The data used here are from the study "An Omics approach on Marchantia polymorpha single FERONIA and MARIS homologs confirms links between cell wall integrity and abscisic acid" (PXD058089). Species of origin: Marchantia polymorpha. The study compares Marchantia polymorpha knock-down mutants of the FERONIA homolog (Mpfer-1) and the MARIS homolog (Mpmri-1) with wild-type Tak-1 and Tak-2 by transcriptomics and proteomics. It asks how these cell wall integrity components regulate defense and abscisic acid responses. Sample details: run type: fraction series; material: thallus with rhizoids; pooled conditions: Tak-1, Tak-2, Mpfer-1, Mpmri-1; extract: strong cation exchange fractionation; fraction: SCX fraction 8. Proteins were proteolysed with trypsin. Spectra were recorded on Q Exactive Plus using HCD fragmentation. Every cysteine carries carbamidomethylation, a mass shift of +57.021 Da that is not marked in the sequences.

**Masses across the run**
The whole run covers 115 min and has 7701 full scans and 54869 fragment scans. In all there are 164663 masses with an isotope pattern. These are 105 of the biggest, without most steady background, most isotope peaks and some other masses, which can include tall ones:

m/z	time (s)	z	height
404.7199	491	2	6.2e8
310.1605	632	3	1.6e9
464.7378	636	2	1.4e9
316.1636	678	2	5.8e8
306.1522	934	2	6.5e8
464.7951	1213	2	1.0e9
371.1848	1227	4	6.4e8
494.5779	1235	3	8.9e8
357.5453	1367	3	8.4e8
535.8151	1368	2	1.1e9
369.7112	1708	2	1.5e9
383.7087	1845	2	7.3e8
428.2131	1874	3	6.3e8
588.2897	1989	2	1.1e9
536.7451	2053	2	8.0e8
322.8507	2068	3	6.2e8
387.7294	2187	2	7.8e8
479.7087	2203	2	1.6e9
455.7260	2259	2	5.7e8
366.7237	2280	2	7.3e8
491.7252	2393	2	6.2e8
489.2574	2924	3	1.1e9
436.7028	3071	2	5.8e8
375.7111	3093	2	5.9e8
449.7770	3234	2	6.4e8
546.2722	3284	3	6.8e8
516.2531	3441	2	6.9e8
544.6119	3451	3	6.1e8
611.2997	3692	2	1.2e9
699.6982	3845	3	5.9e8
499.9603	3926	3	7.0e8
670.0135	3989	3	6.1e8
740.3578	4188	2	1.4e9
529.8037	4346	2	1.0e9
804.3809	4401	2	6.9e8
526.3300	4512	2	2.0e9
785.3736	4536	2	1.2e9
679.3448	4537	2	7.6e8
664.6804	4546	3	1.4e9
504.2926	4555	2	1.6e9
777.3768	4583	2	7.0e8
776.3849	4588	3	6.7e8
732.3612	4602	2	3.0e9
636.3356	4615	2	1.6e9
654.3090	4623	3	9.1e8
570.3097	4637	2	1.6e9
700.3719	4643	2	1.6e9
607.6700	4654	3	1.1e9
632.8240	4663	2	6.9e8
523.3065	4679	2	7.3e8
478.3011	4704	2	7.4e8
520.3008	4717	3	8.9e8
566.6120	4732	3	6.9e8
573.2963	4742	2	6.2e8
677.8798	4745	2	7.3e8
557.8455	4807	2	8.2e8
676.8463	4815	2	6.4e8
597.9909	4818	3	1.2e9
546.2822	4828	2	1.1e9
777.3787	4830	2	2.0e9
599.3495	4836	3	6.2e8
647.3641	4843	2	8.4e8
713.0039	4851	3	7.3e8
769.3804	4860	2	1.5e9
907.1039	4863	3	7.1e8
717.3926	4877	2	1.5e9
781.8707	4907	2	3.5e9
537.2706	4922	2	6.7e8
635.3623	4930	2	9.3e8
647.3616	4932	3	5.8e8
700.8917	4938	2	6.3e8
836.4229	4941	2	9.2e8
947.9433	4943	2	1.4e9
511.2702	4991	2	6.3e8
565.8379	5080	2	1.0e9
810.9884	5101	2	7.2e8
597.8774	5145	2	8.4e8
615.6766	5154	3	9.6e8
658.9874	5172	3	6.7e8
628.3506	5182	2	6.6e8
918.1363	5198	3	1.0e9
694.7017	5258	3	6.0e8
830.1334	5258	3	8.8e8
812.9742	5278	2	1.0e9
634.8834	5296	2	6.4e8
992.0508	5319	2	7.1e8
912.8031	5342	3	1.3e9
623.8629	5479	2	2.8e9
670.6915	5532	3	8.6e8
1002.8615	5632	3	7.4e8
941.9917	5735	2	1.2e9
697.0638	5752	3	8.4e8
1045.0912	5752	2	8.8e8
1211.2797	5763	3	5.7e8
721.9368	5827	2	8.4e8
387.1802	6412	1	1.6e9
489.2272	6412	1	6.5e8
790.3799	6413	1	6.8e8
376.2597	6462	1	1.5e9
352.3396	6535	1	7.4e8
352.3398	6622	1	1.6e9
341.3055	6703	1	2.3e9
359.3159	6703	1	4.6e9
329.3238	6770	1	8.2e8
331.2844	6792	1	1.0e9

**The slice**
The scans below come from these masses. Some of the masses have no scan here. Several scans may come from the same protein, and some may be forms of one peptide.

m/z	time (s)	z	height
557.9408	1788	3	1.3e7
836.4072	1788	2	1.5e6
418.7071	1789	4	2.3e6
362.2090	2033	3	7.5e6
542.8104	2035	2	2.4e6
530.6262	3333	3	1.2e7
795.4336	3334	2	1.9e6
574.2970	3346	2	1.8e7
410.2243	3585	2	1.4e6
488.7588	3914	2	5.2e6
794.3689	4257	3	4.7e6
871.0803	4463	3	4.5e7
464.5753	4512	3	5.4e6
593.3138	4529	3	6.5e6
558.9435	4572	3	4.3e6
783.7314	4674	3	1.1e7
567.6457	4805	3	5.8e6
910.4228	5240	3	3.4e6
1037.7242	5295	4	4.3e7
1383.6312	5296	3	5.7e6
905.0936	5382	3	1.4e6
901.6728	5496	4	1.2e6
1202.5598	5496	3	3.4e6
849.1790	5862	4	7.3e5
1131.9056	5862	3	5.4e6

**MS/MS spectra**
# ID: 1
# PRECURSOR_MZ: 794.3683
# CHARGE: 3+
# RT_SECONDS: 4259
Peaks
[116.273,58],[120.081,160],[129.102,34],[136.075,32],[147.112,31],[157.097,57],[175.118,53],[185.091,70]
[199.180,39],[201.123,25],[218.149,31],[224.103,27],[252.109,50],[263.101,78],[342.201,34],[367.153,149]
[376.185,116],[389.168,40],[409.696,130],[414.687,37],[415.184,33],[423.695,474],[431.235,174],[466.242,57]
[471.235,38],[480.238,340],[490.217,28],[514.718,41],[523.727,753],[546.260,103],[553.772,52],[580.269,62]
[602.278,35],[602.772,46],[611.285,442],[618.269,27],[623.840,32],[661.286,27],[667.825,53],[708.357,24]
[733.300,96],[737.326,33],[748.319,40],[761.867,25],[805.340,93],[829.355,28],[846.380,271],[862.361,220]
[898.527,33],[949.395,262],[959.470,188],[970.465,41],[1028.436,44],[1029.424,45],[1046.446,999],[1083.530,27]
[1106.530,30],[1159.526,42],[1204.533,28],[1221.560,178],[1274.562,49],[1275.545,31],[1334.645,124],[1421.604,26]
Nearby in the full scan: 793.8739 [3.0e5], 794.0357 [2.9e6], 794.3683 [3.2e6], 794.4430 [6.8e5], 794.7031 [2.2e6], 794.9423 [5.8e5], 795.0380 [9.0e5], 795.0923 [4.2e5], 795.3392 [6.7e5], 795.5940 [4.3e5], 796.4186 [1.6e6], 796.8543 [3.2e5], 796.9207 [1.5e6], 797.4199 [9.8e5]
Potential peptides:
1. NHHTQDLIFDLPSGGSDDGQAR selected as M+1 | 99%
Fragment matches:
m/z 1046.446: y11
m/z 523.727: y11++
m/z 423.695: b7++
m/z 611.285: b10++
m/z 480.238: b8++
m/z 846.380: b7
m/z 949.395: y10
m/z 862.361: y9
m/z 959.470: b8
m/z 1221.560: b10
m/z 431.235: y4
m/z 120.081: Imm-F
m/z 367.153: b6++
m/z 1334.645: b11
m/z 376.185: IFD internal
m/z 546.260: y5
m/z 733.300: b6
m/z 805.340: y8
m/z 263.101: FD internal
m/z 185.091: PS internal
m/z 580.269: y12++
m/z 157.097: PS-CO internal
m/z 175.118: y1
m/z 667.825: b11++
m/z 553.772: b9++
m/z 252.109: b2
m/z 1274.562: y13
m/z 602.772: b10-NH3++
m/z 1029.424: y11-NH3
m/z 1028.436: y11-H2O
m/z 1159.526: y12
m/z 514.718: y11-H2O++
m/z 748.319: y7
m/z 389.168: b3
m/z 471.235: b8-H2O++
m/z 414.687: b7-H2O++
m/z 602.278: b10-H2O++
m/z 342.201: DLI internal
m/z 415.184: b7-NH3++
m/z 1106.530: b9
m/z 829.355: b7-NH3
m/z 490.217: b4
m/z 1204.533: b10-NH3
m/z 618.269: b5
m/z 661.286: y6

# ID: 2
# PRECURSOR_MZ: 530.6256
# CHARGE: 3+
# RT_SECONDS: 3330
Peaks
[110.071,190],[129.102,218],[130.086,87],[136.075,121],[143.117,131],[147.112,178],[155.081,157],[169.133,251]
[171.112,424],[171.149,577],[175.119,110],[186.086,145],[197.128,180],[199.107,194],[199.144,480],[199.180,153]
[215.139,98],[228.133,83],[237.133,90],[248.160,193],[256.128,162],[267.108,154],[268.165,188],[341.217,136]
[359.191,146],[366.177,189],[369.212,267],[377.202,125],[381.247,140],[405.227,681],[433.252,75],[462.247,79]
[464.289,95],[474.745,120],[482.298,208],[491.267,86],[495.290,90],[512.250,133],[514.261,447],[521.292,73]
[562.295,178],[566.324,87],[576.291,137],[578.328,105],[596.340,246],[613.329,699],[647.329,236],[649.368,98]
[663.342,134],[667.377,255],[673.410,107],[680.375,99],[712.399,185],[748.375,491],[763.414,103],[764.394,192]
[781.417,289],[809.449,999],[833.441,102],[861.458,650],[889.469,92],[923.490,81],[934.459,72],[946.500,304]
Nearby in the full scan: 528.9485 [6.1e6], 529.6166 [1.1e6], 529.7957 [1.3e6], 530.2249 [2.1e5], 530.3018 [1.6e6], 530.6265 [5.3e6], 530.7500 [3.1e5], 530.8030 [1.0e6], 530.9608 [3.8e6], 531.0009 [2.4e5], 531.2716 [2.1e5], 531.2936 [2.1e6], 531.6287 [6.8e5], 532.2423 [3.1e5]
Potential peptides:
1. TPGLINANPVVHETK | 98%
Fragment matches:
m/z 809.449: y7
m/z 613.329: y5
m/z 405.227: y7++
m/z 171.149: VV-CO internal
m/z 199.144: VV internal
m/z 514.261: y4
m/z 171.112: a2
m/z 781.417: b8
m/z 369.212: b4
m/z 667.377: b7
m/z 169.133: PV-CO internal
m/z 596.340: b6
m/z 129.102: y1-H2O
m/z 482.298: b5
m/z 199.107: b2
m/z 248.160: y2
m/z 764.394: b8-NH3
m/z 110.071: Imm-H
m/z 366.177: VHE internal
m/z 268.165: PGL internal
m/z 712.399: y6
m/z 197.128: PV internal
m/z 147.112: y1
m/z 562.295: PVVHE internal
m/z 256.128: b3
m/z 155.081: PG internal
m/z 267.108: HE internal
m/z 359.191: y3-H2O
m/z 186.086: NA internal
m/z 381.247: PGLI internal
m/z 341.217: a4
m/z 663.342: b13-NH3++
m/z 377.202: y3
m/z 578.328: b6-H2O
m/z 763.414: b8-H2O
m/z 649.368: b7-H2O
m/z 464.289: b5-H2O
m/z 237.133: VH internal
m/z 495.290: PGLIN internal
m/z 130.086: y1-NH3
m/z 566.324: PGLINA internal
m/z 228.133: a3
m/z 923.490: y8
m/z 462.247: y8++
m/z 433.252: PVVH internal

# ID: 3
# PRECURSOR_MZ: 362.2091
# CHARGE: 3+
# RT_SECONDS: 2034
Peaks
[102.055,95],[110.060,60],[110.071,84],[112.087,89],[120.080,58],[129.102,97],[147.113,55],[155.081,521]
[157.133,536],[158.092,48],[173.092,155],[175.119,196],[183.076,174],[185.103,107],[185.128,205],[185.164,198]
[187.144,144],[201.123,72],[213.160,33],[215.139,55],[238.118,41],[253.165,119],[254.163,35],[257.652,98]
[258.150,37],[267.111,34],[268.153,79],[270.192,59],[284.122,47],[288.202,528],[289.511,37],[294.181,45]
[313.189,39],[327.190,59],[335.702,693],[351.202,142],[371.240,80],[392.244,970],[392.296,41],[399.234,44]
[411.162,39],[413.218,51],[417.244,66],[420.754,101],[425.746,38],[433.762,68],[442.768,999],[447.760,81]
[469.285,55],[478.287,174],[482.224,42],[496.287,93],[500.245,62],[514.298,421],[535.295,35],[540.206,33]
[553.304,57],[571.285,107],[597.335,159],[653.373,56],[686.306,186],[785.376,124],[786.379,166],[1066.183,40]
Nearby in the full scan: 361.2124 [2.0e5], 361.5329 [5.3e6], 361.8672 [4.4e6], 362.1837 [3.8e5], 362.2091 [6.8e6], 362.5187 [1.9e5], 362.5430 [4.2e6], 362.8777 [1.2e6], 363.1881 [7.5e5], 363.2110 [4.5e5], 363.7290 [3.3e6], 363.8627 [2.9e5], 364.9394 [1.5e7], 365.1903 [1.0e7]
Potential peptides:
1. EATLRPEIR | 99%
Fragment matches:
m/z 442.768: y7++
m/z 392.244: y6++
m/z 335.702: y5++
m/z 288.202: y2
m/z 514.298: y4
m/z 175.119: y1
m/z 183.076: b2-H2O
m/z 478.287: y8++
m/z 173.092: a2
m/z 187.144: TL-CO internal
m/z 257.652: y4++
m/z 102.055: a1
m/z 496.287: y4-H2O
m/z 112.087: Imm-R-NH3
m/z 371.240: TLR internal
m/z 433.762: y7-H2O++
m/z 417.244: y3
m/z 327.190: y5-NH3++
m/z 270.192: y2-H2O
m/z 553.304: b5-H2O
m/z 653.373: y5-NH3
m/z 469.285: y8-H2O++
m/z 215.139: TL internal
m/z 158.092: y1-NH3
m/z 284.122: b3-H2O
m/z 399.234: y3-H2O
m/z 254.163: RP internal
Looks chimeric with: LAIVDASHEK/3 at m/z 361.53, with y1 147.113, b2 185.128, y4 500.245, y5 571.285, y6 686.306, y7 785.376

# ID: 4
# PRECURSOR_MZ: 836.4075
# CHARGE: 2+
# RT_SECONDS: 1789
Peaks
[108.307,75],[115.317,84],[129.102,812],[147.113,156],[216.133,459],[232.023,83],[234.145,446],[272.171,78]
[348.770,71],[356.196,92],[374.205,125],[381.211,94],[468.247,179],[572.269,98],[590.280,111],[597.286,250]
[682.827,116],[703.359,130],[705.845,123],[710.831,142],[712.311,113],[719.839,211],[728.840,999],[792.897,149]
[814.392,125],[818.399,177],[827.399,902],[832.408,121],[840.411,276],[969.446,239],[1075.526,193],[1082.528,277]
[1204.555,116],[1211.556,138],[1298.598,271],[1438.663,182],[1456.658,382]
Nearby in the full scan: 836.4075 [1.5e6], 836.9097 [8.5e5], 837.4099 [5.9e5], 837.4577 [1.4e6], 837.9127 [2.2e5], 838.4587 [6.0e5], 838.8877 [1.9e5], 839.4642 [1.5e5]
Potential peptides:
1. SKGTSELEKDESFSK | 99%
Fragment matches:
m/z 728.840: y13++
m/z 827.399: precursor-H2O++
m/z 129.102: y1-H2O
m/z 216.133: b2
m/z 234.145: y2
m/z 1456.658: y13
m/z 1082.528: y9
m/z 840.411: y7
m/z 1298.598: y11
m/z 597.286: y5
m/z 969.446: y8
m/z 719.839: b13++
m/z 1075.526: b10
m/z 1438.663: b13
m/z 468.247: y4
m/z 147.113: y1
m/z 792.897: y14++
m/z 710.831: b13-H2O++
m/z 1211.556: y10
m/z 703.359: b7
m/z 814.392: b8-H2O
m/z 374.205: b4
m/z 832.408: b8
m/z 1204.555: b11
m/z 712.311: y6
m/z 590.280: b6
m/z 572.269: b6-H2O
m/z 381.211: y3
m/z 356.196: b4-H2O

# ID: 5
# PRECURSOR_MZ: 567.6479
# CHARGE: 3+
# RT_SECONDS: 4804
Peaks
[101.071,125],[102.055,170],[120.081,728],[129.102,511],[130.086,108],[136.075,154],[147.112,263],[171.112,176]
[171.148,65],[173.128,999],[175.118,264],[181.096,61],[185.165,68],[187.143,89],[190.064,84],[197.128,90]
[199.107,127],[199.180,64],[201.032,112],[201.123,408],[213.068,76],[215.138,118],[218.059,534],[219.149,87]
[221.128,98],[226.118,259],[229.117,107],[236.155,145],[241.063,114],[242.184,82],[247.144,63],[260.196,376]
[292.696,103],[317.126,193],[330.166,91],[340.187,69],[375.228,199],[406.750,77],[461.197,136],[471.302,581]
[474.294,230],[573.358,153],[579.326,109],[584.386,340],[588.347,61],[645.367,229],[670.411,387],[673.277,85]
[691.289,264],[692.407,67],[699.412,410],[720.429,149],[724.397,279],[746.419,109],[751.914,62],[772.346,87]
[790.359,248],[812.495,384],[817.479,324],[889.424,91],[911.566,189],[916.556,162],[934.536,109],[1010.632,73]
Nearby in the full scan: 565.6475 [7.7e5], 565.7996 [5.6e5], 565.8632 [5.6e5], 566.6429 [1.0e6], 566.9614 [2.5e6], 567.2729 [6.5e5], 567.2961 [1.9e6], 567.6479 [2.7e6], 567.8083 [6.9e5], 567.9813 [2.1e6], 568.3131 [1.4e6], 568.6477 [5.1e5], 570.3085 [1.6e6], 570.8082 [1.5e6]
Potential peptides:
1. PTFDTEVVLDLPAKR | 99%
Fragment matches:
m/z 120.081: Imm-F
m/z 471.302: y4
m/z 699.412: y6
m/z 812.495: y7
m/z 584.386: y5
m/z 175.118: y1
m/z 691.289: b6
m/z 790.359: b7
m/z 911.566: y8
m/z 171.112: a2
m/z 102.055: Imm-E
m/z 236.155: y4++
m/z 461.197: b4
m/z 199.107: b2
m/z 292.696: y5++
m/z 889.424: b8
m/z 330.166: TEV internal
m/z 772.346: b7-H2O
m/z 673.277: b6-H2O
m/z 406.750: y7++
m/z 1010.632: y9
m/z 751.914: y13++
m/z 181.096: b2-H2O

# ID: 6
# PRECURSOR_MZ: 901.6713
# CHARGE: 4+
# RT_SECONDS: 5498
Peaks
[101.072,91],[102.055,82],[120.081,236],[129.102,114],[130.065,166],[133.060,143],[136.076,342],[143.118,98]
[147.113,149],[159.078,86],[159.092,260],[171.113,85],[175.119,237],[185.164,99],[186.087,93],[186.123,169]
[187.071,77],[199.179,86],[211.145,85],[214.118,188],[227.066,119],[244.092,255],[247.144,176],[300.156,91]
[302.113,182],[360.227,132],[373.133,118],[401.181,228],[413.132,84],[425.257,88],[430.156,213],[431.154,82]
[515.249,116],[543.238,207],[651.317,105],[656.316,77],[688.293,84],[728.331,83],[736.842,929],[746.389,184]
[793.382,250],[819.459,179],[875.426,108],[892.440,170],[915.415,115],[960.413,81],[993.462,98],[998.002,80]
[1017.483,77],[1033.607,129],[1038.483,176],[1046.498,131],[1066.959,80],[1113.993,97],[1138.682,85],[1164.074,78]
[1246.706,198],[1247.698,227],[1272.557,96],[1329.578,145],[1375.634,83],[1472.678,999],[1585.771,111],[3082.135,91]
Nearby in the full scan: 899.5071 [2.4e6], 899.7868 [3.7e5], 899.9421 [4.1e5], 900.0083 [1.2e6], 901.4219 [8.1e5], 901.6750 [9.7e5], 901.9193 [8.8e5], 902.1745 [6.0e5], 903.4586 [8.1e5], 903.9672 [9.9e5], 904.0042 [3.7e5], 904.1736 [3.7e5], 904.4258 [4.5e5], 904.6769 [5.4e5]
Potential peptides:
1. DQEGILGSSGIDSAGTEWDVIPSSYYEGTYHIR selected as M+1 | 90%
Fragment matches:
m/z 1472.678: y12
m/z 736.842: y12++
m/z 136.076: Imm-Y
m/z 159.092: Imm-W
m/z 244.092: b2
m/z 793.382: y13++
m/z 175.119: y1
m/z 401.181: WDV internal
m/z 430.156: b4
m/z 543.238: b5
m/z 746.389: y6
m/z 302.113: WD internal
m/z 1038.483: y8
m/z 227.066: b2-NH3
m/z 373.133: b3
m/z 1585.771: y13
m/z 875.426: y7
m/z 993.462: y16++
m/z 143.118: GI-CO internal
m/z 101.072: Imm-Q
m/z 300.156: EGI internal
m/z 425.257: y3
m/z 171.113: GI internal
m/z 211.145: IP internal
m/z 413.132: b4-NH3
m/z 728.331: y12-NH3++
m/z 1375.634: y11
m/z 431.154: EWD internal
m/z 102.055: Imm-E
m/z 187.071: EG internal
m/z 656.316: b6

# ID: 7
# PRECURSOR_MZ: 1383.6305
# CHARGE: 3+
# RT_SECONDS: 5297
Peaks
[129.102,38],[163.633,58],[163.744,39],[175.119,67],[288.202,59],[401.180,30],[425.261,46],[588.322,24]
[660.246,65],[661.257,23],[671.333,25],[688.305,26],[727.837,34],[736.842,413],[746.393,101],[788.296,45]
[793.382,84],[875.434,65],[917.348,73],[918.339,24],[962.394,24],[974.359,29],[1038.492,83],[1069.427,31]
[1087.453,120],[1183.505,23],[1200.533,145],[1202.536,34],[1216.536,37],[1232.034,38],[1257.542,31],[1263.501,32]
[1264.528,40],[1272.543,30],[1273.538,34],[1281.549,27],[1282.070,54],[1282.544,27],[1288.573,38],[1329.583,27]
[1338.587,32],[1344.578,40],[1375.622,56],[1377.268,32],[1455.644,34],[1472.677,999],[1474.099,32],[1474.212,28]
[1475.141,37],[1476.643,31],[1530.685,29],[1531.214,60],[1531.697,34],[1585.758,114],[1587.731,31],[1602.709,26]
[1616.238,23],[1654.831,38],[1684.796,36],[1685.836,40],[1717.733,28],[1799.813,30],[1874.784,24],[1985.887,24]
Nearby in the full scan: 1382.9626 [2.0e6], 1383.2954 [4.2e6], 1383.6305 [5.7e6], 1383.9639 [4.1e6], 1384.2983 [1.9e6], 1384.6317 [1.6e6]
Potential peptides:
1. GDDEKDQEGILGSSGIDSAGTEWDVIPSSYYEGTYHIR selected as M+2 | 99%
Fragment matches:
m/z 1472.677: y12
m/z 736.842: y12++
m/z 1200.533: b11
m/z 1087.453: b10
m/z 1585.758: y13
m/z 746.393: y6
m/z 793.382: y13++
m/z 1038.492: y8
m/z 917.348: b8
m/z 175.119: y1
m/z 660.246: b6
m/z 875.434: y7
m/z 288.202: y2
m/z 1375.622: y11
m/z 425.261: y3
m/z 788.296: b7
m/z 1344.578: b13
m/z 1232.034: b24++
m/z 1288.573: y10
m/z 1455.644: y12-NH3
m/z 727.837: y12-H2O++
m/z 1377.268: precursor-NH3+++
m/z 1257.542: b12
m/z 1069.427: b10-H2O
m/z 401.180: WDV internal
m/z 1272.543: b25-H2O++
m/z 974.359: b9
m/z 1530.685: y28++
m/z 1281.549: b25++
m/z 1329.583: b26-NH3++
m/z 688.305: y11++
m/z 588.322: y4
m/z 1183.505: b11-NH3

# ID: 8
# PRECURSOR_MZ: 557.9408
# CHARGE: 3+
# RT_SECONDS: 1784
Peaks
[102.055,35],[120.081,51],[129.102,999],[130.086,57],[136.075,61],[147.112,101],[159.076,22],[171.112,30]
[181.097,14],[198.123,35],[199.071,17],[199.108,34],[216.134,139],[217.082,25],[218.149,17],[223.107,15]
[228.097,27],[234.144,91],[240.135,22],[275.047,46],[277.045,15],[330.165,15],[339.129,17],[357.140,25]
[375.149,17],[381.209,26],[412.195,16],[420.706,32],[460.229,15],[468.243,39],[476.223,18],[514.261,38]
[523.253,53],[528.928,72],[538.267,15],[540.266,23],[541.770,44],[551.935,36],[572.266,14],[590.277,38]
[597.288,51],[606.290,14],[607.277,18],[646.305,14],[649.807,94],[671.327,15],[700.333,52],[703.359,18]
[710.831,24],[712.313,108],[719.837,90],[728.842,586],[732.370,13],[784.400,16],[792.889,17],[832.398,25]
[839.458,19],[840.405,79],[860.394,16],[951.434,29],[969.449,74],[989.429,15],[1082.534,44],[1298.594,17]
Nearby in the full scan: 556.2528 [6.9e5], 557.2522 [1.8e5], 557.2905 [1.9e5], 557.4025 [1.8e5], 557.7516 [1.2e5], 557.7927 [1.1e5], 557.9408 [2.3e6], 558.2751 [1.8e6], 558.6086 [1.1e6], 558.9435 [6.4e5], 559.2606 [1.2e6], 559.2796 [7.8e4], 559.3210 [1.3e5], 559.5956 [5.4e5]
The same neutral mass as scan 4, at another charge and at about the same time. Shared peaks include that scan's y4, y5, y6, y7, y8, y9, y13++ and y14++.
Potential peptides:
1. SKGTSELEKDESFSK | 99%
Fragment matches:
m/z 129.102: y1-H2O
m/z 728.842: y13++
m/z 216.134: b2
m/z 712.313: y6
m/z 147.112: y1
m/z 649.807: y11++
m/z 234.144: y2
m/z 719.837: b13++
m/z 840.405: y7
m/z 969.449: y8
m/z 528.928: y14+++
m/z 130.086: y1-NH3
m/z 700.333: y12++
m/z 597.288: y5
m/z 120.081: Imm-F
m/z 1082.534: y9
m/z 541.770: y9++
m/z 468.243: y4
m/z 590.277: b6
m/z 551.935: precursor-H2O+++
m/z 102.055: Imm-E
m/z 198.123: b2-H2O
m/z 199.108: b2-NH3
m/z 420.706: y7++
m/z 951.434: y8-H2O
m/z 381.209: y3
m/z 217.082: SE internal
m/z 832.398: b8
m/z 710.831: b13-H2O++
m/z 159.076: GT internal
m/z 703.359: b7
m/z 476.223: y8-H2O++
m/z 375.149: GTSE internal
m/z 199.071: SE-H2O internal
m/z 792.889: y14++
m/z 412.195: y7-NH3++
m/z 538.267: b10++
m/z 330.165: SEL internal
m/z 606.290: y10++
m/z 572.266: b6-H2O
m/z 646.305: b12++

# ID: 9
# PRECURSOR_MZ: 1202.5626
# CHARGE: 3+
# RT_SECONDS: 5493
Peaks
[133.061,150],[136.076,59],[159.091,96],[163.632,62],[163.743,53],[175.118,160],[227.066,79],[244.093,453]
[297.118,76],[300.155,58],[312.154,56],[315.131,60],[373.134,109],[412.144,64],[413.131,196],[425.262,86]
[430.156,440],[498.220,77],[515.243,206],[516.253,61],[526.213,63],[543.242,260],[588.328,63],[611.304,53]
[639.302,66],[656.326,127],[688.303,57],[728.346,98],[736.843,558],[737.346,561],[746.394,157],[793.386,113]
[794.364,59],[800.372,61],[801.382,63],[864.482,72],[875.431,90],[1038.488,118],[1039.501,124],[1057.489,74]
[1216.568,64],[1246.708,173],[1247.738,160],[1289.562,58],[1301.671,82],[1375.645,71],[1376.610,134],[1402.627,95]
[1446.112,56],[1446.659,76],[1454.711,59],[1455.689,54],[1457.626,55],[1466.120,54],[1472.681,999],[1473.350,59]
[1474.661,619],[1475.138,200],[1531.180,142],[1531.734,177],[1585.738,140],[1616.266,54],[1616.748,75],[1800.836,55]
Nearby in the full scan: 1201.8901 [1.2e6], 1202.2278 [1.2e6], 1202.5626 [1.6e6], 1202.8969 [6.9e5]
Potential peptides:
1. DQEGILGSSGIDSAGTEWDVIPSSYYEGTYHIR selected as M+3 | 90%
Fragment matches:
m/z 1472.681: y12
m/z 737.346: y12++ 13C
m/z 736.843: y12++
m/z 244.093: b2
m/z 430.156: b4
m/z 543.242: b5
m/z 515.243: a5
m/z 413.131: b4-NH3
m/z 175.118: y1
m/z 746.394: y6
m/z 656.326: b6
m/z 1039.501: b11-H2O
m/z 1038.488: y8
m/z 793.386: y13++
m/z 373.134: b3
m/z 159.091: Imm-W
m/z 875.431: y7
m/z 425.262: y3
m/z 227.066: b2-NH3
m/z 297.118: QEG-H2O internal
m/z 1375.645: y11
m/z 639.302: b6-NH3
m/z 412.144: b4-H2O
m/z 801.382: b8 13C
m/z 588.328: y4
m/z 526.213: b5-NH3
m/z 800.372: b8
m/z 315.131: QEG internal
m/z 136.076: Imm-Y
m/z 300.155: EGI internal

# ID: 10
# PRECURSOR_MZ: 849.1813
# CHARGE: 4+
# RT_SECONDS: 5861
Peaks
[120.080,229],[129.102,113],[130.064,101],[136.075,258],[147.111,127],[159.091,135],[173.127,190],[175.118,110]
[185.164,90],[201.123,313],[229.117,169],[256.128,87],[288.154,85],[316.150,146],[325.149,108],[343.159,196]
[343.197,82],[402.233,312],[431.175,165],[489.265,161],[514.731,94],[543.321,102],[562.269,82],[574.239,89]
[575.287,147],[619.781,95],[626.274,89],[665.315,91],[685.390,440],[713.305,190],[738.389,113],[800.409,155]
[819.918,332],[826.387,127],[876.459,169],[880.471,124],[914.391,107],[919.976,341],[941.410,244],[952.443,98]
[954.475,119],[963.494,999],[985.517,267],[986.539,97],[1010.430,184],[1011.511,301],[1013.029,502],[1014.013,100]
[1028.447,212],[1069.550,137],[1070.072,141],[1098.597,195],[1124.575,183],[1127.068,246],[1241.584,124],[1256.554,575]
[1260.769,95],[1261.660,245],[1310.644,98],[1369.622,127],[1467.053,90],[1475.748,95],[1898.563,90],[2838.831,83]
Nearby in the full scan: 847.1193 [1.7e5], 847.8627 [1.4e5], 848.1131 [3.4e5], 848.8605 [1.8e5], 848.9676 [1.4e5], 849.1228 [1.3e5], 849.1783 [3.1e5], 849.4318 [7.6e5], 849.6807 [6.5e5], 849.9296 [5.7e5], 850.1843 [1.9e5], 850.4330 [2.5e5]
Potential peptides:
1. SPSAPDASIDSLDLVSSLYDVYLGKDPVSPSAK | 95%
Fragment matches:
m/z 963.494: y18++
m/z 1256.554: b13
m/z 1013.029: y19++
m/z 685.390: y7
m/z 919.976: y17++
m/z 819.918: y15++
m/z 201.123: y2-NH3
m/z 402.233: y4
m/z 985.517: y10
m/z 136.075: Imm-Y
m/z 1127.068: y21++
m/z 1261.660: y12
m/z 941.410: b10
m/z 1028.447: b11
m/z 343.159: b4
m/z 1098.597: y11
m/z 713.305: b8
m/z 1010.430: b11-H2O
m/z 876.459: y16++
m/z 229.117: ID internal
m/z 431.175: DSLD internal
m/z 489.265: y5
m/z 800.409: y8
m/z 316.150: SID internal
m/z 1069.550: y20++
m/z 826.387: b9
m/z 147.111: y1
m/z 1369.622: b14
m/z 954.475: y18-H2O++
m/z 129.102: y1-H2O
m/z 738.389: y14++
m/z 325.149: b4-H2O
m/z 1475.748: y14
m/z 626.274: b7
m/z 256.128: PSA internal
m/z 288.154: y3-NH3
m/z 343.197: y7++

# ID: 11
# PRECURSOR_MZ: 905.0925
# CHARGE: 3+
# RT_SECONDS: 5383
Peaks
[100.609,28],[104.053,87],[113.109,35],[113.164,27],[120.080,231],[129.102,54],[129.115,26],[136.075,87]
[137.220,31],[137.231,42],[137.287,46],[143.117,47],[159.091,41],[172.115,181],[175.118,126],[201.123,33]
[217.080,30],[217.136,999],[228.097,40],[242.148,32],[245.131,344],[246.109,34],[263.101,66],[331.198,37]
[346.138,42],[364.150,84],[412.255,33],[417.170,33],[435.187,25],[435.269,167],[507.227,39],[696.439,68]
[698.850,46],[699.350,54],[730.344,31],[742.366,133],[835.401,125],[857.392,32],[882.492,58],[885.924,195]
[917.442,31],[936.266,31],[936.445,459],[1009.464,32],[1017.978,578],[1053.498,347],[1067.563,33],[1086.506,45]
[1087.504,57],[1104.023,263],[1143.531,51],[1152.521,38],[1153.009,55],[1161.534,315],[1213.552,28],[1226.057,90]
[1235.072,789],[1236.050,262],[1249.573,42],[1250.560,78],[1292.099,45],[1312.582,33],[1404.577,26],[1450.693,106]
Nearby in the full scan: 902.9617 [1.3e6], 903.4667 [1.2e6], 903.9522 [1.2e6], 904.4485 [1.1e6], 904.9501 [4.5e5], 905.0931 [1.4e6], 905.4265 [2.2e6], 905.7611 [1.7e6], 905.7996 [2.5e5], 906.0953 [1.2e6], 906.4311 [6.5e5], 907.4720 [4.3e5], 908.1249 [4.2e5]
Potential peptides:
1. MIFDTAYTTGESPRPEFYGDLFR | 99%
Fragment matches:
m/z 217.136: a2
m/z 1235.072: y21++
m/z 1017.978: y17++
m/z 936.445: y16++
m/z 1053.498: y18++
m/z 245.131: b2
m/z 1161.534: y20++
m/z 1104.023: y19++
m/z 120.080: Imm-F
m/z 885.924: y15++
m/z 435.269: y3
m/z 742.366: y12++
m/z 175.118: y1
m/z 835.401: y14++
m/z 1226.057: y21-H2O++
m/z 104.053: Imm-M
m/z 136.075: Imm-Y
m/z 364.150: FDT internal
m/z 263.101: FD internal
m/z 1153.009: y20-NH3++
m/z 699.350: y11++ 13C
m/z 1143.531: y9
m/z 698.850: y11++
m/z 346.138: FDT-H2O internal
m/z 507.227: b4
m/z 1152.521: y20-H2O++
m/z 1009.464: y17-NH3++
m/z 917.442: y7
m/z 217.080: DT internal
m/z 435.187: FDTA internal

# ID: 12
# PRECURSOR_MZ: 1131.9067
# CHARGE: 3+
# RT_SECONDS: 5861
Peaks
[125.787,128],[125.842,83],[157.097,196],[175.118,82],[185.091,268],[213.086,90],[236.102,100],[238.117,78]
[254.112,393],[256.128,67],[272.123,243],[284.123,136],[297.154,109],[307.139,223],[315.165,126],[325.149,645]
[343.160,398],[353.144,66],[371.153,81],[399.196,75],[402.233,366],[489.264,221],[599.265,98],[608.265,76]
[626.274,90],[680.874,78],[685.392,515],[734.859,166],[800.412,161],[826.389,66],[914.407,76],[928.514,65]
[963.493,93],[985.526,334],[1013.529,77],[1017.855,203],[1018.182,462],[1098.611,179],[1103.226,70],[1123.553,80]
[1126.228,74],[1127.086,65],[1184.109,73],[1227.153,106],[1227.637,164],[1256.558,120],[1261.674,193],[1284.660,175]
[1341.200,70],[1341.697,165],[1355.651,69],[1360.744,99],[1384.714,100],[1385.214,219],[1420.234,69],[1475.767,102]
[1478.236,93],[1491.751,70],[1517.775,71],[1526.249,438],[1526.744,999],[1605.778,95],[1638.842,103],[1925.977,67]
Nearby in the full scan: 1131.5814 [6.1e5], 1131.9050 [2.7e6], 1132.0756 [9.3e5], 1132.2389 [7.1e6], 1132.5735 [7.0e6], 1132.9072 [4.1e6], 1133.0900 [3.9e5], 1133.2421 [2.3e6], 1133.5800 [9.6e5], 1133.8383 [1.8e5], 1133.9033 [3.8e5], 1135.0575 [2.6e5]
Same neutral mass as scan 10, at another charge and at about the same time. Recurring here: that scan's y7, y8, y10, y11, y12, y14, y18++ and y21++.
Potential peptides:
1. SPSAPDASIDSLDLVSSLYDVYLGKDPVSPSAK | 99%
Fragment matches:
m/z 325.149: b4-H2O
m/z 685.392: y7
m/z 343.160: b4
m/z 254.112: b3-H2O
m/z 402.233: y4
m/z 985.526: y10
m/z 185.091: b2
m/z 272.123: b3
m/z 489.264: y5
m/z 1385.214: y26++ 13C
m/z 157.097: a2
m/z 1261.674: y12
m/z 1098.611: y11
m/z 1284.660: y24++
m/z 1341.697: y25++ 13C
m/z 800.412: y8
m/z 284.123: APD internal
m/z 315.165: a4
m/z 1256.558: b13
m/z 1638.842: y15
m/z 1475.767: y14
m/z 1384.714: y26++
m/z 1360.744: y13
m/z 599.265: PDASID internal
m/z 963.493: y18++
m/z 626.274: b7
m/z 213.086: PD internal
m/z 371.153: SAPD internal
m/z 680.874: y13++
m/z 238.117: PSA-H2O internal
m/z 608.265: b7-H2O
m/z 1126.228: precursor-NH3+++
m/z 1341.200: y25++
m/z 1420.234: y27++
m/z 256.128: PSA internal
m/z 1925.977: y18
m/z 826.389: b9
m/z 928.514: y9
m/z 1127.086: y21++

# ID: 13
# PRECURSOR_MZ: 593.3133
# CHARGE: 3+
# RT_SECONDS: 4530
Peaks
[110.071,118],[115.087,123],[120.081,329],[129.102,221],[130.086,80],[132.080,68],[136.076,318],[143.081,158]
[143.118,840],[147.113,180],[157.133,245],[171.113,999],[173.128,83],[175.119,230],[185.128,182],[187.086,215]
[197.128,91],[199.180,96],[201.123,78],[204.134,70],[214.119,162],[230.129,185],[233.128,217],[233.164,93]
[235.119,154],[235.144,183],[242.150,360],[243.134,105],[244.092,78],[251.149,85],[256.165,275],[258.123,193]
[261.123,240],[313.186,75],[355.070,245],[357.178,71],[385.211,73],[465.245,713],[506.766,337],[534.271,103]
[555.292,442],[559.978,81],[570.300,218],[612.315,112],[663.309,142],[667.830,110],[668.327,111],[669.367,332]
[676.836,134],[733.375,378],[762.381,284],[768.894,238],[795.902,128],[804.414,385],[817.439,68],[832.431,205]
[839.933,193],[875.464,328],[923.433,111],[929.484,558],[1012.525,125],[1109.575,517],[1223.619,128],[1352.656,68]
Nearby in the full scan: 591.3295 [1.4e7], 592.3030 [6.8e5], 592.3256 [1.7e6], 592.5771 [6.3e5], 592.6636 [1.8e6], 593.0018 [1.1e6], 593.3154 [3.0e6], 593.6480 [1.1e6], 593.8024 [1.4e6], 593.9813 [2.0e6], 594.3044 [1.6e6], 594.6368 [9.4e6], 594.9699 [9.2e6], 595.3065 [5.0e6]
Potential peptides:
1. VAAALENPHLVEMVER | 99%
Fragment matches:
m/z 171.113: b2
m/z 143.118: a2
m/z 1109.575: y9
m/z 555.292: y9++
m/z 804.414: y14++
m/z 733.375: y12++
m/z 242.150: b3
m/z 506.766: y8++
m/z 875.464: y7
m/z 762.381: y6
m/z 256.165: AAL internal
m/z 157.133: AL-CO internal
m/z 768.894: y13++
m/z 175.119: y1
m/z 839.933: y15++
m/z 185.128: AL internal
m/z 214.119: AAA internal
m/z 143.081: AA internal
m/z 235.119: PH internal
m/z 663.309: y5
m/z 676.836: y11++
m/z 795.902: y14-NH3++
m/z 1223.619: y10
m/z 1012.525: y8
m/z 115.087: AA-CO internal
m/z 110.071: Imm-H
m/z 612.315: y10++
m/z 668.327: y11-NH3++
m/z 667.830: y11-H2O++
m/z 243.134: LE internal
m/z 534.271: y4
m/z 251.149: HL internal
m/z 244.092: EN internal
m/z 313.186: b4
m/z 385.211: AALE internal
m/z 357.178: LEN internal
m/z 1352.656: y11

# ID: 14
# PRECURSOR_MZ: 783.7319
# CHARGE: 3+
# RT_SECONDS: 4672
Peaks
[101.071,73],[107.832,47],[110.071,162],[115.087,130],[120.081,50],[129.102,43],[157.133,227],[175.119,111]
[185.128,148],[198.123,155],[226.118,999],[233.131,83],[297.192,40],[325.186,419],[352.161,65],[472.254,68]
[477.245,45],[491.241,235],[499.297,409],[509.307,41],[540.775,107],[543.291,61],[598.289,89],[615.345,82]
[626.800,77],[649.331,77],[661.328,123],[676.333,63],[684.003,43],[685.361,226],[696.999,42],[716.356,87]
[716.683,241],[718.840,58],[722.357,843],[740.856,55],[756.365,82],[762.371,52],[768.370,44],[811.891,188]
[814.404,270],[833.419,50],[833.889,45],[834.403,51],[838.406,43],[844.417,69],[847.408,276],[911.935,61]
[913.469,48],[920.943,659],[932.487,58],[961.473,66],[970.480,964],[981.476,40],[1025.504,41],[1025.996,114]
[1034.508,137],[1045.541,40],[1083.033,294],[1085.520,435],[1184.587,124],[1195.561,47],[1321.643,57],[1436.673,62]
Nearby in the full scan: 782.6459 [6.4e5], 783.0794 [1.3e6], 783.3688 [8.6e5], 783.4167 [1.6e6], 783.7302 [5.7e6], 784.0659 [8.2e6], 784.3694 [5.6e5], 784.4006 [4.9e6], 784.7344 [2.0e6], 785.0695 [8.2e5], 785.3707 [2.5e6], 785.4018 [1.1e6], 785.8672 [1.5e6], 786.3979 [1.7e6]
Potential peptides:
1. IAPQVFASVDHVDGVEGEPGAVR | 99%
Fragment matches:
m/z 226.118: PQ internal
m/z 722.357: y21+++
m/z 920.943: y18++
m/z 1085.520: y11
m/z 325.186: PQV internal
m/z 499.297: y5
m/z 1083.033: y21++
m/z 847.408: y17++
m/z 814.404: y8
m/z 157.133: a2
m/z 685.361: y7
m/z 811.891: y16++
m/z 110.071: Imm-H
m/z 198.123: PQ-CO internal
m/z 185.128: b2
m/z 1034.508: y20++
m/z 1184.587: y12
m/z 661.328: y13++
m/z 1025.996: y20-NH3++
m/z 175.119: y1
m/z 101.071: Imm-Q
m/z 472.254: PQVF internal
m/z 961.473: y19-H2O++
m/z 352.161: VDH internal
m/z 1436.673: y14
m/z 911.935: y18-H2O++
m/z 543.291: PQVFA internal
m/z 718.840: y14++
m/z 1321.643: y13
m/z 120.081: Imm-F
m/z 913.469: y9
m/z 768.370: y15++
m/z 838.406: y17-H2O++
m/z 509.307: b5
m/z 1025.504: y20-H2O++

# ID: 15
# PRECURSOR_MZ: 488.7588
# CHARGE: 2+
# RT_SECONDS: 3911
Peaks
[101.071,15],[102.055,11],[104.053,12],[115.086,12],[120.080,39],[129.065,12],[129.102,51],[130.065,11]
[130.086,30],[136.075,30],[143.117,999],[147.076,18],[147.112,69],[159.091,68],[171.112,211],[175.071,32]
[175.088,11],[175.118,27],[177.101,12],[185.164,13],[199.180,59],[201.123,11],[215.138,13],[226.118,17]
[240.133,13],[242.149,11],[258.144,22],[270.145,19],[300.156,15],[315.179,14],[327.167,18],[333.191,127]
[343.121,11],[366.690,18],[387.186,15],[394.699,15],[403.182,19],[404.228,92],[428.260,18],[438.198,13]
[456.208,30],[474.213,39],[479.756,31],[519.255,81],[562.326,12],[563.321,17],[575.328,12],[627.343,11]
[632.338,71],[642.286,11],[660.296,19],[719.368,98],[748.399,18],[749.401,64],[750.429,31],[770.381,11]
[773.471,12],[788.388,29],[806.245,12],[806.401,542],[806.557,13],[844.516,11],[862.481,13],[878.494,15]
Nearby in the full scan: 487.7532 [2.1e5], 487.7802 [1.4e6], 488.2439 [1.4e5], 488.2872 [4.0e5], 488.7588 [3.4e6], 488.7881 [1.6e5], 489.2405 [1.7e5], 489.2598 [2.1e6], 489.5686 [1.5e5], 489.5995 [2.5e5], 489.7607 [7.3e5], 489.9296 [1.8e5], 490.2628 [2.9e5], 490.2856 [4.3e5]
Potential peptides:
1. GISSLDAWK | 99%
Fragment matches:
m/z 143.117: a2
m/z 806.401: y7
m/z 171.112: b2
m/z 333.191: y2
m/z 719.368: y6
m/z 404.228: y3
m/z 519.255: y4
m/z 632.338: y5
m/z 147.112: y1
m/z 159.091: Imm-W
m/z 129.102: y1-H2O
m/z 175.071: SS internal
m/z 479.756: precursor-H2O++
m/z 130.086: y1-NH3
m/z 788.388: y7-H2O
m/z 258.144: b3
m/z 403.182: SSLD internal
m/z 327.167: b4-H2O
m/z 147.076: SS-CO internal
m/z 387.186: SLDA internal
m/z 300.156: LDA internal
m/z 394.699: y7-H2O++
m/z 315.179: y2-H2O
m/z 240.133: b3-H2O
m/z 201.123: IS internal

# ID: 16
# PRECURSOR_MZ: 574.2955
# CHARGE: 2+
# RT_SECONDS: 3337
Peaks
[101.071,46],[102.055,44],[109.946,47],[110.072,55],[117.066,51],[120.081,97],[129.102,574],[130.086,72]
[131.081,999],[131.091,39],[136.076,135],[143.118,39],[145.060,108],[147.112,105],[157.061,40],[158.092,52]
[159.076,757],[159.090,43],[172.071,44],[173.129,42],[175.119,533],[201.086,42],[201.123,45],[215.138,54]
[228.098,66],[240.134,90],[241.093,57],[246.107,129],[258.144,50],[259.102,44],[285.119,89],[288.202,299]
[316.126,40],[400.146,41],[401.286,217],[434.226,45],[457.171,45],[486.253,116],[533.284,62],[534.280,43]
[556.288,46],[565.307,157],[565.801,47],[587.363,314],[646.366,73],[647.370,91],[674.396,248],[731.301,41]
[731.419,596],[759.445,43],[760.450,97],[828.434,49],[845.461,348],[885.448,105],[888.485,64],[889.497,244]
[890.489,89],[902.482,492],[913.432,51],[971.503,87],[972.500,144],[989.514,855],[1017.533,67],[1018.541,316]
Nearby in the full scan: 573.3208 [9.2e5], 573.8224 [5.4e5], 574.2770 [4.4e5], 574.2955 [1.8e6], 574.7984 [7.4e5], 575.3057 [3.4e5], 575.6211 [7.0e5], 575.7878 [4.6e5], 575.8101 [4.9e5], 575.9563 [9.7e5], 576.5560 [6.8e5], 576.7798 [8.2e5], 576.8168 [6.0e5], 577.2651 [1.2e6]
Potential peptides:
1. SASGNGSWIIR | 99%
Fragment matches:
m/z 131.081: a2
m/z 989.514: y9
m/z 159.076: b2
m/z 731.419: y6
m/z 175.119: y1
m/z 902.482: y8
m/z 845.461: y7
m/z 587.363: y4
m/z 288.202: y2
m/z 674.396: y5
m/z 401.286: y3
m/z 246.107: b3
m/z 486.253: y9-H2O++
m/z 145.060: SG internal
m/z 885.448: y8-NH3
m/z 285.119: b4-H2O
m/z 971.503: y9-H2O
m/z 228.098: b3-H2O
m/z 241.093: SGN-H2O internal
m/z 158.092: y1-NH3
m/z 117.066: SG-CO internal
m/z 828.434: y7-NH3
m/z 457.171: b6-NH3
m/z 172.071: GN internal
m/z 259.102: SGN internal
m/z 159.090: Imm-W
m/z 400.146: b5-NH3
m/z 316.126: SGNG internal

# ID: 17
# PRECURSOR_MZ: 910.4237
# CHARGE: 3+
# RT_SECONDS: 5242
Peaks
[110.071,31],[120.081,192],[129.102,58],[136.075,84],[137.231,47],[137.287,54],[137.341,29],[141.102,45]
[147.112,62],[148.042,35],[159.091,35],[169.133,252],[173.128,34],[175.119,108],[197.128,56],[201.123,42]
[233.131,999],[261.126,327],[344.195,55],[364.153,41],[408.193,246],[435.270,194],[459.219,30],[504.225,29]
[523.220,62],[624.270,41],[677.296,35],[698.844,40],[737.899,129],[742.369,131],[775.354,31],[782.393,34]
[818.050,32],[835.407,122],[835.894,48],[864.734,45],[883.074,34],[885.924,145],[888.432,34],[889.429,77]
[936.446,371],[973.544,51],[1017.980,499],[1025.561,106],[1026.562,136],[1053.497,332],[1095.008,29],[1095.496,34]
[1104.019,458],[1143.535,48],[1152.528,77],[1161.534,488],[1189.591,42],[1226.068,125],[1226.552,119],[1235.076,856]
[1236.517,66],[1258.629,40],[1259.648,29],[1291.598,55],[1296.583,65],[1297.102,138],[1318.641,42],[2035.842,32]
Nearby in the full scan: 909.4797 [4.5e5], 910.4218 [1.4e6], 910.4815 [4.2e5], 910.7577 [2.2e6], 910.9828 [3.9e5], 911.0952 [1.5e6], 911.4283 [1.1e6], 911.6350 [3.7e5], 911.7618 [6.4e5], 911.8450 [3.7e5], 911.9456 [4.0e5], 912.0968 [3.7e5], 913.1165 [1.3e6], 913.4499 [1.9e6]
Relative to scan 11, this peptide measures about 15.99 Da heavier. Shared peaks include that scan's y14++, y15++, y16++, y17++, y18++, y19++, y20++ and y21++. Moved by the same mass: scan 11's b2 to 261.126, b4 to 523.220.
Potential peptides:
1. M(+15.99)IFDTAYTTGESPRPEFYGDLFR | 99%
Fragment matches:
m/z 233.131: a2
m/z 1235.076: y21++
m/z 1017.980: y17++
m/z 1161.534: y20++
m/z 1104.019: y19++
m/z 936.446: y16++
m/z 1053.497: y18++
m/z 261.126: b2
m/z 408.193: b3
m/z 435.270: y3
m/z 120.081: Imm-F
m/z 885.924: y15++
m/z 742.369: y12++
m/z 1226.068: y21-H2O++
m/z 835.407: y14++
m/z 1226.552: y21-NH3++
m/z 175.119: y1
m/z 136.075: Imm-Y
m/z 1152.528: y20-H2O++
m/z 523.220: b4
m/z 197.128: b2-CH4SO
m/z 344.195: b3-CH4SO
m/z 1291.598: y22++
m/z 1143.535: y9
m/z 624.270: b5
m/z 698.844: y11++
m/z 677.296: b6-H2O
m/z 1095.496: y19-NH3++
m/z 459.219: b4-CH4SO
m/z 1095.008: y19-H2O++

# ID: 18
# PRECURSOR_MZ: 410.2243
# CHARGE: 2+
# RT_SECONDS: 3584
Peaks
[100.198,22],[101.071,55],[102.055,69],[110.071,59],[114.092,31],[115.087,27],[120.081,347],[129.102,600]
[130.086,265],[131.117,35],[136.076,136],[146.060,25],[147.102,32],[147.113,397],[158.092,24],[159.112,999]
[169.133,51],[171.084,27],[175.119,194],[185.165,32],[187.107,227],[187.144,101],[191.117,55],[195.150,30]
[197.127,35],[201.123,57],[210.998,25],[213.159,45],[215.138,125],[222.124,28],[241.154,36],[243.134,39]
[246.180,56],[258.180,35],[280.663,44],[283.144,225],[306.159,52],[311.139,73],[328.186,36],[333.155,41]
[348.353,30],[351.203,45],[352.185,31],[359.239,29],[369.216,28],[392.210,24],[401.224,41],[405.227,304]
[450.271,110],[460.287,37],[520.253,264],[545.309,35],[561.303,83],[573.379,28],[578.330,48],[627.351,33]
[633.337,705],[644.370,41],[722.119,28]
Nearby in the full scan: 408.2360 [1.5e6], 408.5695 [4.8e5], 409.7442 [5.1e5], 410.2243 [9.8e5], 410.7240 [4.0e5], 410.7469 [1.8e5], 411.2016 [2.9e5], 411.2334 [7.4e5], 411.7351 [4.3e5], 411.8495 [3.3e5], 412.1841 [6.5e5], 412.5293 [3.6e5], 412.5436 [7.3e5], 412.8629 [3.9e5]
Potential peptides:
1. SVLDVMR | 99%
Fragment matches:
m/z 159.112: a2
m/z 633.337: y5
m/z 405.227: y3
m/z 520.253: y4
m/z 187.107: b2
m/z 175.119: y1
m/z 306.159: y2
m/z 213.159: VL internal
m/z 328.186: VLD internal
m/z 185.165: VL-CO internal
m/z 158.092: y1-NH3

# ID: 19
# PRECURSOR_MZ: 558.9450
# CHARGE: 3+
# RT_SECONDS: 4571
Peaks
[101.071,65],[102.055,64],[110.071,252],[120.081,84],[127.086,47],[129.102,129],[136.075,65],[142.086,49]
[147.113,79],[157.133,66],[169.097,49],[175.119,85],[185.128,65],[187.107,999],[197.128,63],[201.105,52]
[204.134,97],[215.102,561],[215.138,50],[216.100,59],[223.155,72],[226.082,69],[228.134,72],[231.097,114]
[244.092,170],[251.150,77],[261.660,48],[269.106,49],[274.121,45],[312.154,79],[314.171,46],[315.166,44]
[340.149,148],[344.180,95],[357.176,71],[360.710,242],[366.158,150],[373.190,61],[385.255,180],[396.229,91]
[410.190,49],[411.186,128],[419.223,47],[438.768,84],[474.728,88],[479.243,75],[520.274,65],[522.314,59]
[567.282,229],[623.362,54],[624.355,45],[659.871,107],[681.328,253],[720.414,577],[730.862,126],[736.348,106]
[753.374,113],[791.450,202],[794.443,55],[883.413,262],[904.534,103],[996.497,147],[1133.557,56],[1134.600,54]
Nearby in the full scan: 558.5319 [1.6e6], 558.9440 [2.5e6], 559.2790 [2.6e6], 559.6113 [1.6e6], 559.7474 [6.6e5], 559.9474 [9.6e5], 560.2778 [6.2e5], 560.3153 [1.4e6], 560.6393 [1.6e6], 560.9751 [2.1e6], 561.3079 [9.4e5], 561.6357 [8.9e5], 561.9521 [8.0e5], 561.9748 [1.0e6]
Potential peptides:
1. DVVPMHIFSETSQGK | 99%
Fragment matches:
m/z 187.107: a2
m/z 215.102: b2
m/z 883.413: y8
m/z 681.328: y12++
m/z 110.071: Imm-H
m/z 567.282: y10++
m/z 366.158: PMH internal
m/z 996.497: y9
m/z 129.102: y1-H2O
m/z 730.862: y13++
m/z 231.097: ET internal
m/z 736.348: y7
m/z 204.134: y2
m/z 120.081: Imm-F
m/z 147.113: y1
m/z 251.150: HI internal
m/z 479.243: PMHI internal
m/z 223.155: HI-CO internal
m/z 101.071: Imm-Q
m/z 520.274: y5
m/z 102.055: Imm-E
m/z 197.128: VP internal
m/z 216.100: SQ internal
m/z 1133.557: y10
m/z 269.106: MH internal
m/z 419.223: y4
m/z 314.171: b3
m/z 315.166: y3-NH3

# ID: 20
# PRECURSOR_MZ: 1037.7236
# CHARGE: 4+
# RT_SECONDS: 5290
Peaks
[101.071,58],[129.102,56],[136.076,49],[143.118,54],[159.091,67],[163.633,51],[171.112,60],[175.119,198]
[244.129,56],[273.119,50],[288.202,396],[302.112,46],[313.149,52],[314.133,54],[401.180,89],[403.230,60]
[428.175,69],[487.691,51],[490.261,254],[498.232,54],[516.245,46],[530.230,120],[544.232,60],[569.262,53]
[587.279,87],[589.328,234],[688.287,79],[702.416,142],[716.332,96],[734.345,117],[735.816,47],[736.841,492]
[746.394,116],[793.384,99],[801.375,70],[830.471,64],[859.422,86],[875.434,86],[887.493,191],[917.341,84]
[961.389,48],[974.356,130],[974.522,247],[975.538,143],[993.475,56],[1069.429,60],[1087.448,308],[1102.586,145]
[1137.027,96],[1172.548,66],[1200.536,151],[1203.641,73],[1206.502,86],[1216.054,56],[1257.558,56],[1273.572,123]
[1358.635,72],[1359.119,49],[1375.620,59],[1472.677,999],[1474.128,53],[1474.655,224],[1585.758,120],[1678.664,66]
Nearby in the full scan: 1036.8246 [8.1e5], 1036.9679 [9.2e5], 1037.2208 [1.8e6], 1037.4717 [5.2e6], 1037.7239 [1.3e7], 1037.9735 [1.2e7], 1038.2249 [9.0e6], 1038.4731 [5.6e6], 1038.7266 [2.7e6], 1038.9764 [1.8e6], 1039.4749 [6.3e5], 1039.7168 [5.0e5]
Potential peptides:
1. GDDEKDQEGILGSSGIDSAGTEWDVIPSSYYEGTYHIR selected as M+1 | 99%
Fragment matches:
m/z 1472.677: y12
m/z 736.841: y12++
m/z 288.202: y2
m/z 1087.448: b10
m/z 175.119: y1
m/z 1200.536: b11
m/z 974.356: b9
m/z 1273.572: y22++
m/z 1585.758: y13
m/z 746.394: y6
m/z 793.384: y13++
m/z 1137.027: y19++
m/z 401.180: WDV internal
m/z 875.434: y7
m/z 917.341: b8
m/z 1358.635: y24++
m/z 801.375: b16++
m/z 159.091: Imm-W
m/z 1172.548: y20++
m/z 1069.429: b10-H2O
m/z 171.112: GI internal
m/z 544.232: b10++
m/z 1375.620: y11
m/z 101.071: Imm-Q
m/z 244.129: KD internal
m/z 993.475: y16++
m/z 1216.054: y21++
m/z 1257.558: b12
m/z 143.118: GI-CO internal
m/z 487.691: b9++
m/z 136.076: Imm-Y
m/z 735.816: b15-H2O++
m/z 302.112: WD internal

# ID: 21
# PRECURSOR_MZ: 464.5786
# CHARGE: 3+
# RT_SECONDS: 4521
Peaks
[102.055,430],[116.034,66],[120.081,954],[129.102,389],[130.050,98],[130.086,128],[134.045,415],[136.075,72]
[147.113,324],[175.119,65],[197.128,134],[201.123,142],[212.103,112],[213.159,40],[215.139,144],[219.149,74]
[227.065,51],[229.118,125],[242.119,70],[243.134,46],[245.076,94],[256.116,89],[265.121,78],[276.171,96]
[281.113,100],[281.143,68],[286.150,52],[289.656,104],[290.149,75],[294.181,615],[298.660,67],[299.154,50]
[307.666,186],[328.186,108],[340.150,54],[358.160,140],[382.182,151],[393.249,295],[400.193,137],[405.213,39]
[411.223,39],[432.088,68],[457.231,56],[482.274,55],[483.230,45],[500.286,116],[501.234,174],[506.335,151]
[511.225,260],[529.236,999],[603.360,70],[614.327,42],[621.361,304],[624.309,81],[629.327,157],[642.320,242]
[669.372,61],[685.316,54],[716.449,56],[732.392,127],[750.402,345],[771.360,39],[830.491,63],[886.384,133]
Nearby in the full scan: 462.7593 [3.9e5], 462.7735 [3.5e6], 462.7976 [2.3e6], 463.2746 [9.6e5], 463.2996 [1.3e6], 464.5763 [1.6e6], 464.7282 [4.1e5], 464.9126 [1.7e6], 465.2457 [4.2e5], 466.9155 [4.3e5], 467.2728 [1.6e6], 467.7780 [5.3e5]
Potential peptides:
1. ERNELEDIVFK | 99%
Fragment matches:
m/z 529.236: b4
m/z 120.081: Imm-F
m/z 294.181: y2
m/z 102.055: a1
m/z 129.102: y1-H2O
m/z 750.402: y6
m/z 147.113: y1
m/z 621.361: y5
m/z 393.249: y3
m/z 511.225: b4-H2O
m/z 642.320: b5
m/z 506.335: y4
m/z 382.182: b3-H2O
m/z 215.139: EL-CO internal
m/z 201.123: DI-CO internal
m/z 358.160: LED internal
m/z 400.193: b3
m/z 197.128: y3++
m/z 886.384: b7
m/z 130.086: y1-NH3
m/z 732.392: y6-H2O
m/z 229.118: DI internal
m/z 328.186: DIV internal
m/z 276.171: y2-H2O
m/z 245.076: ED internal
m/z 256.116: b4-H2O++
m/z 624.309: b5-H2O
m/z 265.121: b4++
m/z 457.231: EDIV internal
m/z 340.150: LED-H2O internal
m/z 286.150: b2
m/z 227.065: ED-H2O internal
m/z 243.134: EL internal
m/z 614.327: a5
m/z 213.159: IV internal
m/z 771.360: b6

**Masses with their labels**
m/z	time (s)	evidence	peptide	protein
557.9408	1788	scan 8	SKGTSELEKDESFSK	Chalcone-flavonone isomerase family protein (A0A176WJY5)
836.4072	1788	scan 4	SKGTSELEKDESFSK	Chalcone-flavonone isomerase family protein (A0A176WJY5)
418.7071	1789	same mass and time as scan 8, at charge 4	SKGTSELEKDESFSK	Chalcone-flavonone isomerase family protein (A0A176WJY5)
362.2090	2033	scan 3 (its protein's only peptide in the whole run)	EATLRPEIR	Uncharacterized protein (A0A176VP44) (rests on one peptide)
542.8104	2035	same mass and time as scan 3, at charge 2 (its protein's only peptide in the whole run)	EATLRPEIR	Uncharacterized protein (A0A176VP44) (rests on one peptide)
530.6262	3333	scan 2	TPGLINANPVVHETK	MIP18 family-like domain-containing protein (A0AAF6BL25)
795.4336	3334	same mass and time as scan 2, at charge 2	TPGLINANPVVHETK	MIP18 family-like domain-containing protein (A0AAF6BL25)
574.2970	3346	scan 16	SASGNGSWIIR	Uncharacterized protein (A0A176VHA8)
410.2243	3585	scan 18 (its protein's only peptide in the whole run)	SVLDVMR	Fe2OG dioxygenase domain-containing protein (A0A176VG69) (rests on one peptide)
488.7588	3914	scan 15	GISSLDAWK	Chalcone-flavonone isomerase family protein (A0A176WJY5)
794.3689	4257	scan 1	NHHTQDLIFDLPSGGSDDGQAR selected as M+1	Uncharacterized protein (A0A176VHA8)
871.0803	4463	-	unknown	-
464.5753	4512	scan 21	ERNELEDIVFK	Uncharacterized protein (A0A176WPF7)
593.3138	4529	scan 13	VAAALENPHLVEMVER	MIP18 family-like domain-containing protein (A0AAF6BL25)
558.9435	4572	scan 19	DVVPMHIFSETSQGK	Uncharacterized protein (A0A176WPF7)
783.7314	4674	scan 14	IAPQVFASVDHVDGVEGEPGAVR	Bet v I/Major latex protein domain-containing protein (A0A176WS92)
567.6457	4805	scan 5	PTFDTEVVLDLPAKR	Bet v I/Major latex protein domain-containing protein (A0A176WS92)
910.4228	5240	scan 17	M(+15.99)IFDTAYTTGESPRPEFYGDLFR	Uncharacterized protein (A0A176VHA8)
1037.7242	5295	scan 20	GDDEKDQEGILGSSGIDSAGTEWDVIPSSYYEGTYHIR selected as M+1	Uncharacterized protein (A0A176VHA8)
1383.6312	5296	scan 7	GDDEKDQEGILGSSGIDSAGTEWDVIPSSYYEGTYHIR selected as M+2	Uncharacterized protein (A0A176VHA8)
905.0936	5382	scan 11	MIFDTAYTTGESPRPEFYGDLFR	Uncharacterized protein (A0A176VHA8)
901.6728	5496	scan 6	DQEGILGSSGIDSAGTEWDVIPSSYYEGTYHIR selected as M+1	Uncharacterized protein (A0A176VHA8)
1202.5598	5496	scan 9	DQEGILGSSGIDSAGTEWDVIPSSYYEGTYHIR selected as M+3	Uncharacterized protein (A0A176VHA8)
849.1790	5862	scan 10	SPSAPDASIDSLDLVSSLYDVYLGKDPVSPSAK	Chalcone-flavonone isomerase family protein (A0A176WJY5)
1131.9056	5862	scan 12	SPSAPDASIDSLDLVSSLYDVYLGKDPVSPSAK	Chalcone-flavonone isomerase family protein (A0A176WJY5)

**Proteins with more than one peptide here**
- Scans 1, 6, 7, 9, 11, 16, 17 and 20: 5 peptides of Uncharacterized protein (AXG93_209s1050, A0A176VHA8). These scans cover residues 267-289, 293-303 and 314-373 of its 410 residues.
- Scans 2 and 13: 2 peptides of MIP18 family-like domain-containing protein (Mp_5g22270, A0AAF6BL25). These scans cover residues 2-16 and 134-149 of its 156 residues.
- Scans 4, 8, 10, 12 and 15: 3 peptides of Chalcone-flavonone isomerase family protein (AXG93_632s1010, A0A176WJY5). These scans cover residues 142-165 and 252-284 of its 314 residues.
- Scans 5 and 14: 2 peptides of Bet v I/Major latex protein domain-containing protein (AXG93_93s1360, A0A176WS92). These scans cover residues 2-16 and 31-53 of its 155 residues.
- Scans 19 and 21: 2 peptides of Uncharacterized protein (AXG93_1593s1410, A0A176WPF7). These scans cover residues 90-104 and 190-200 of its 269 residues.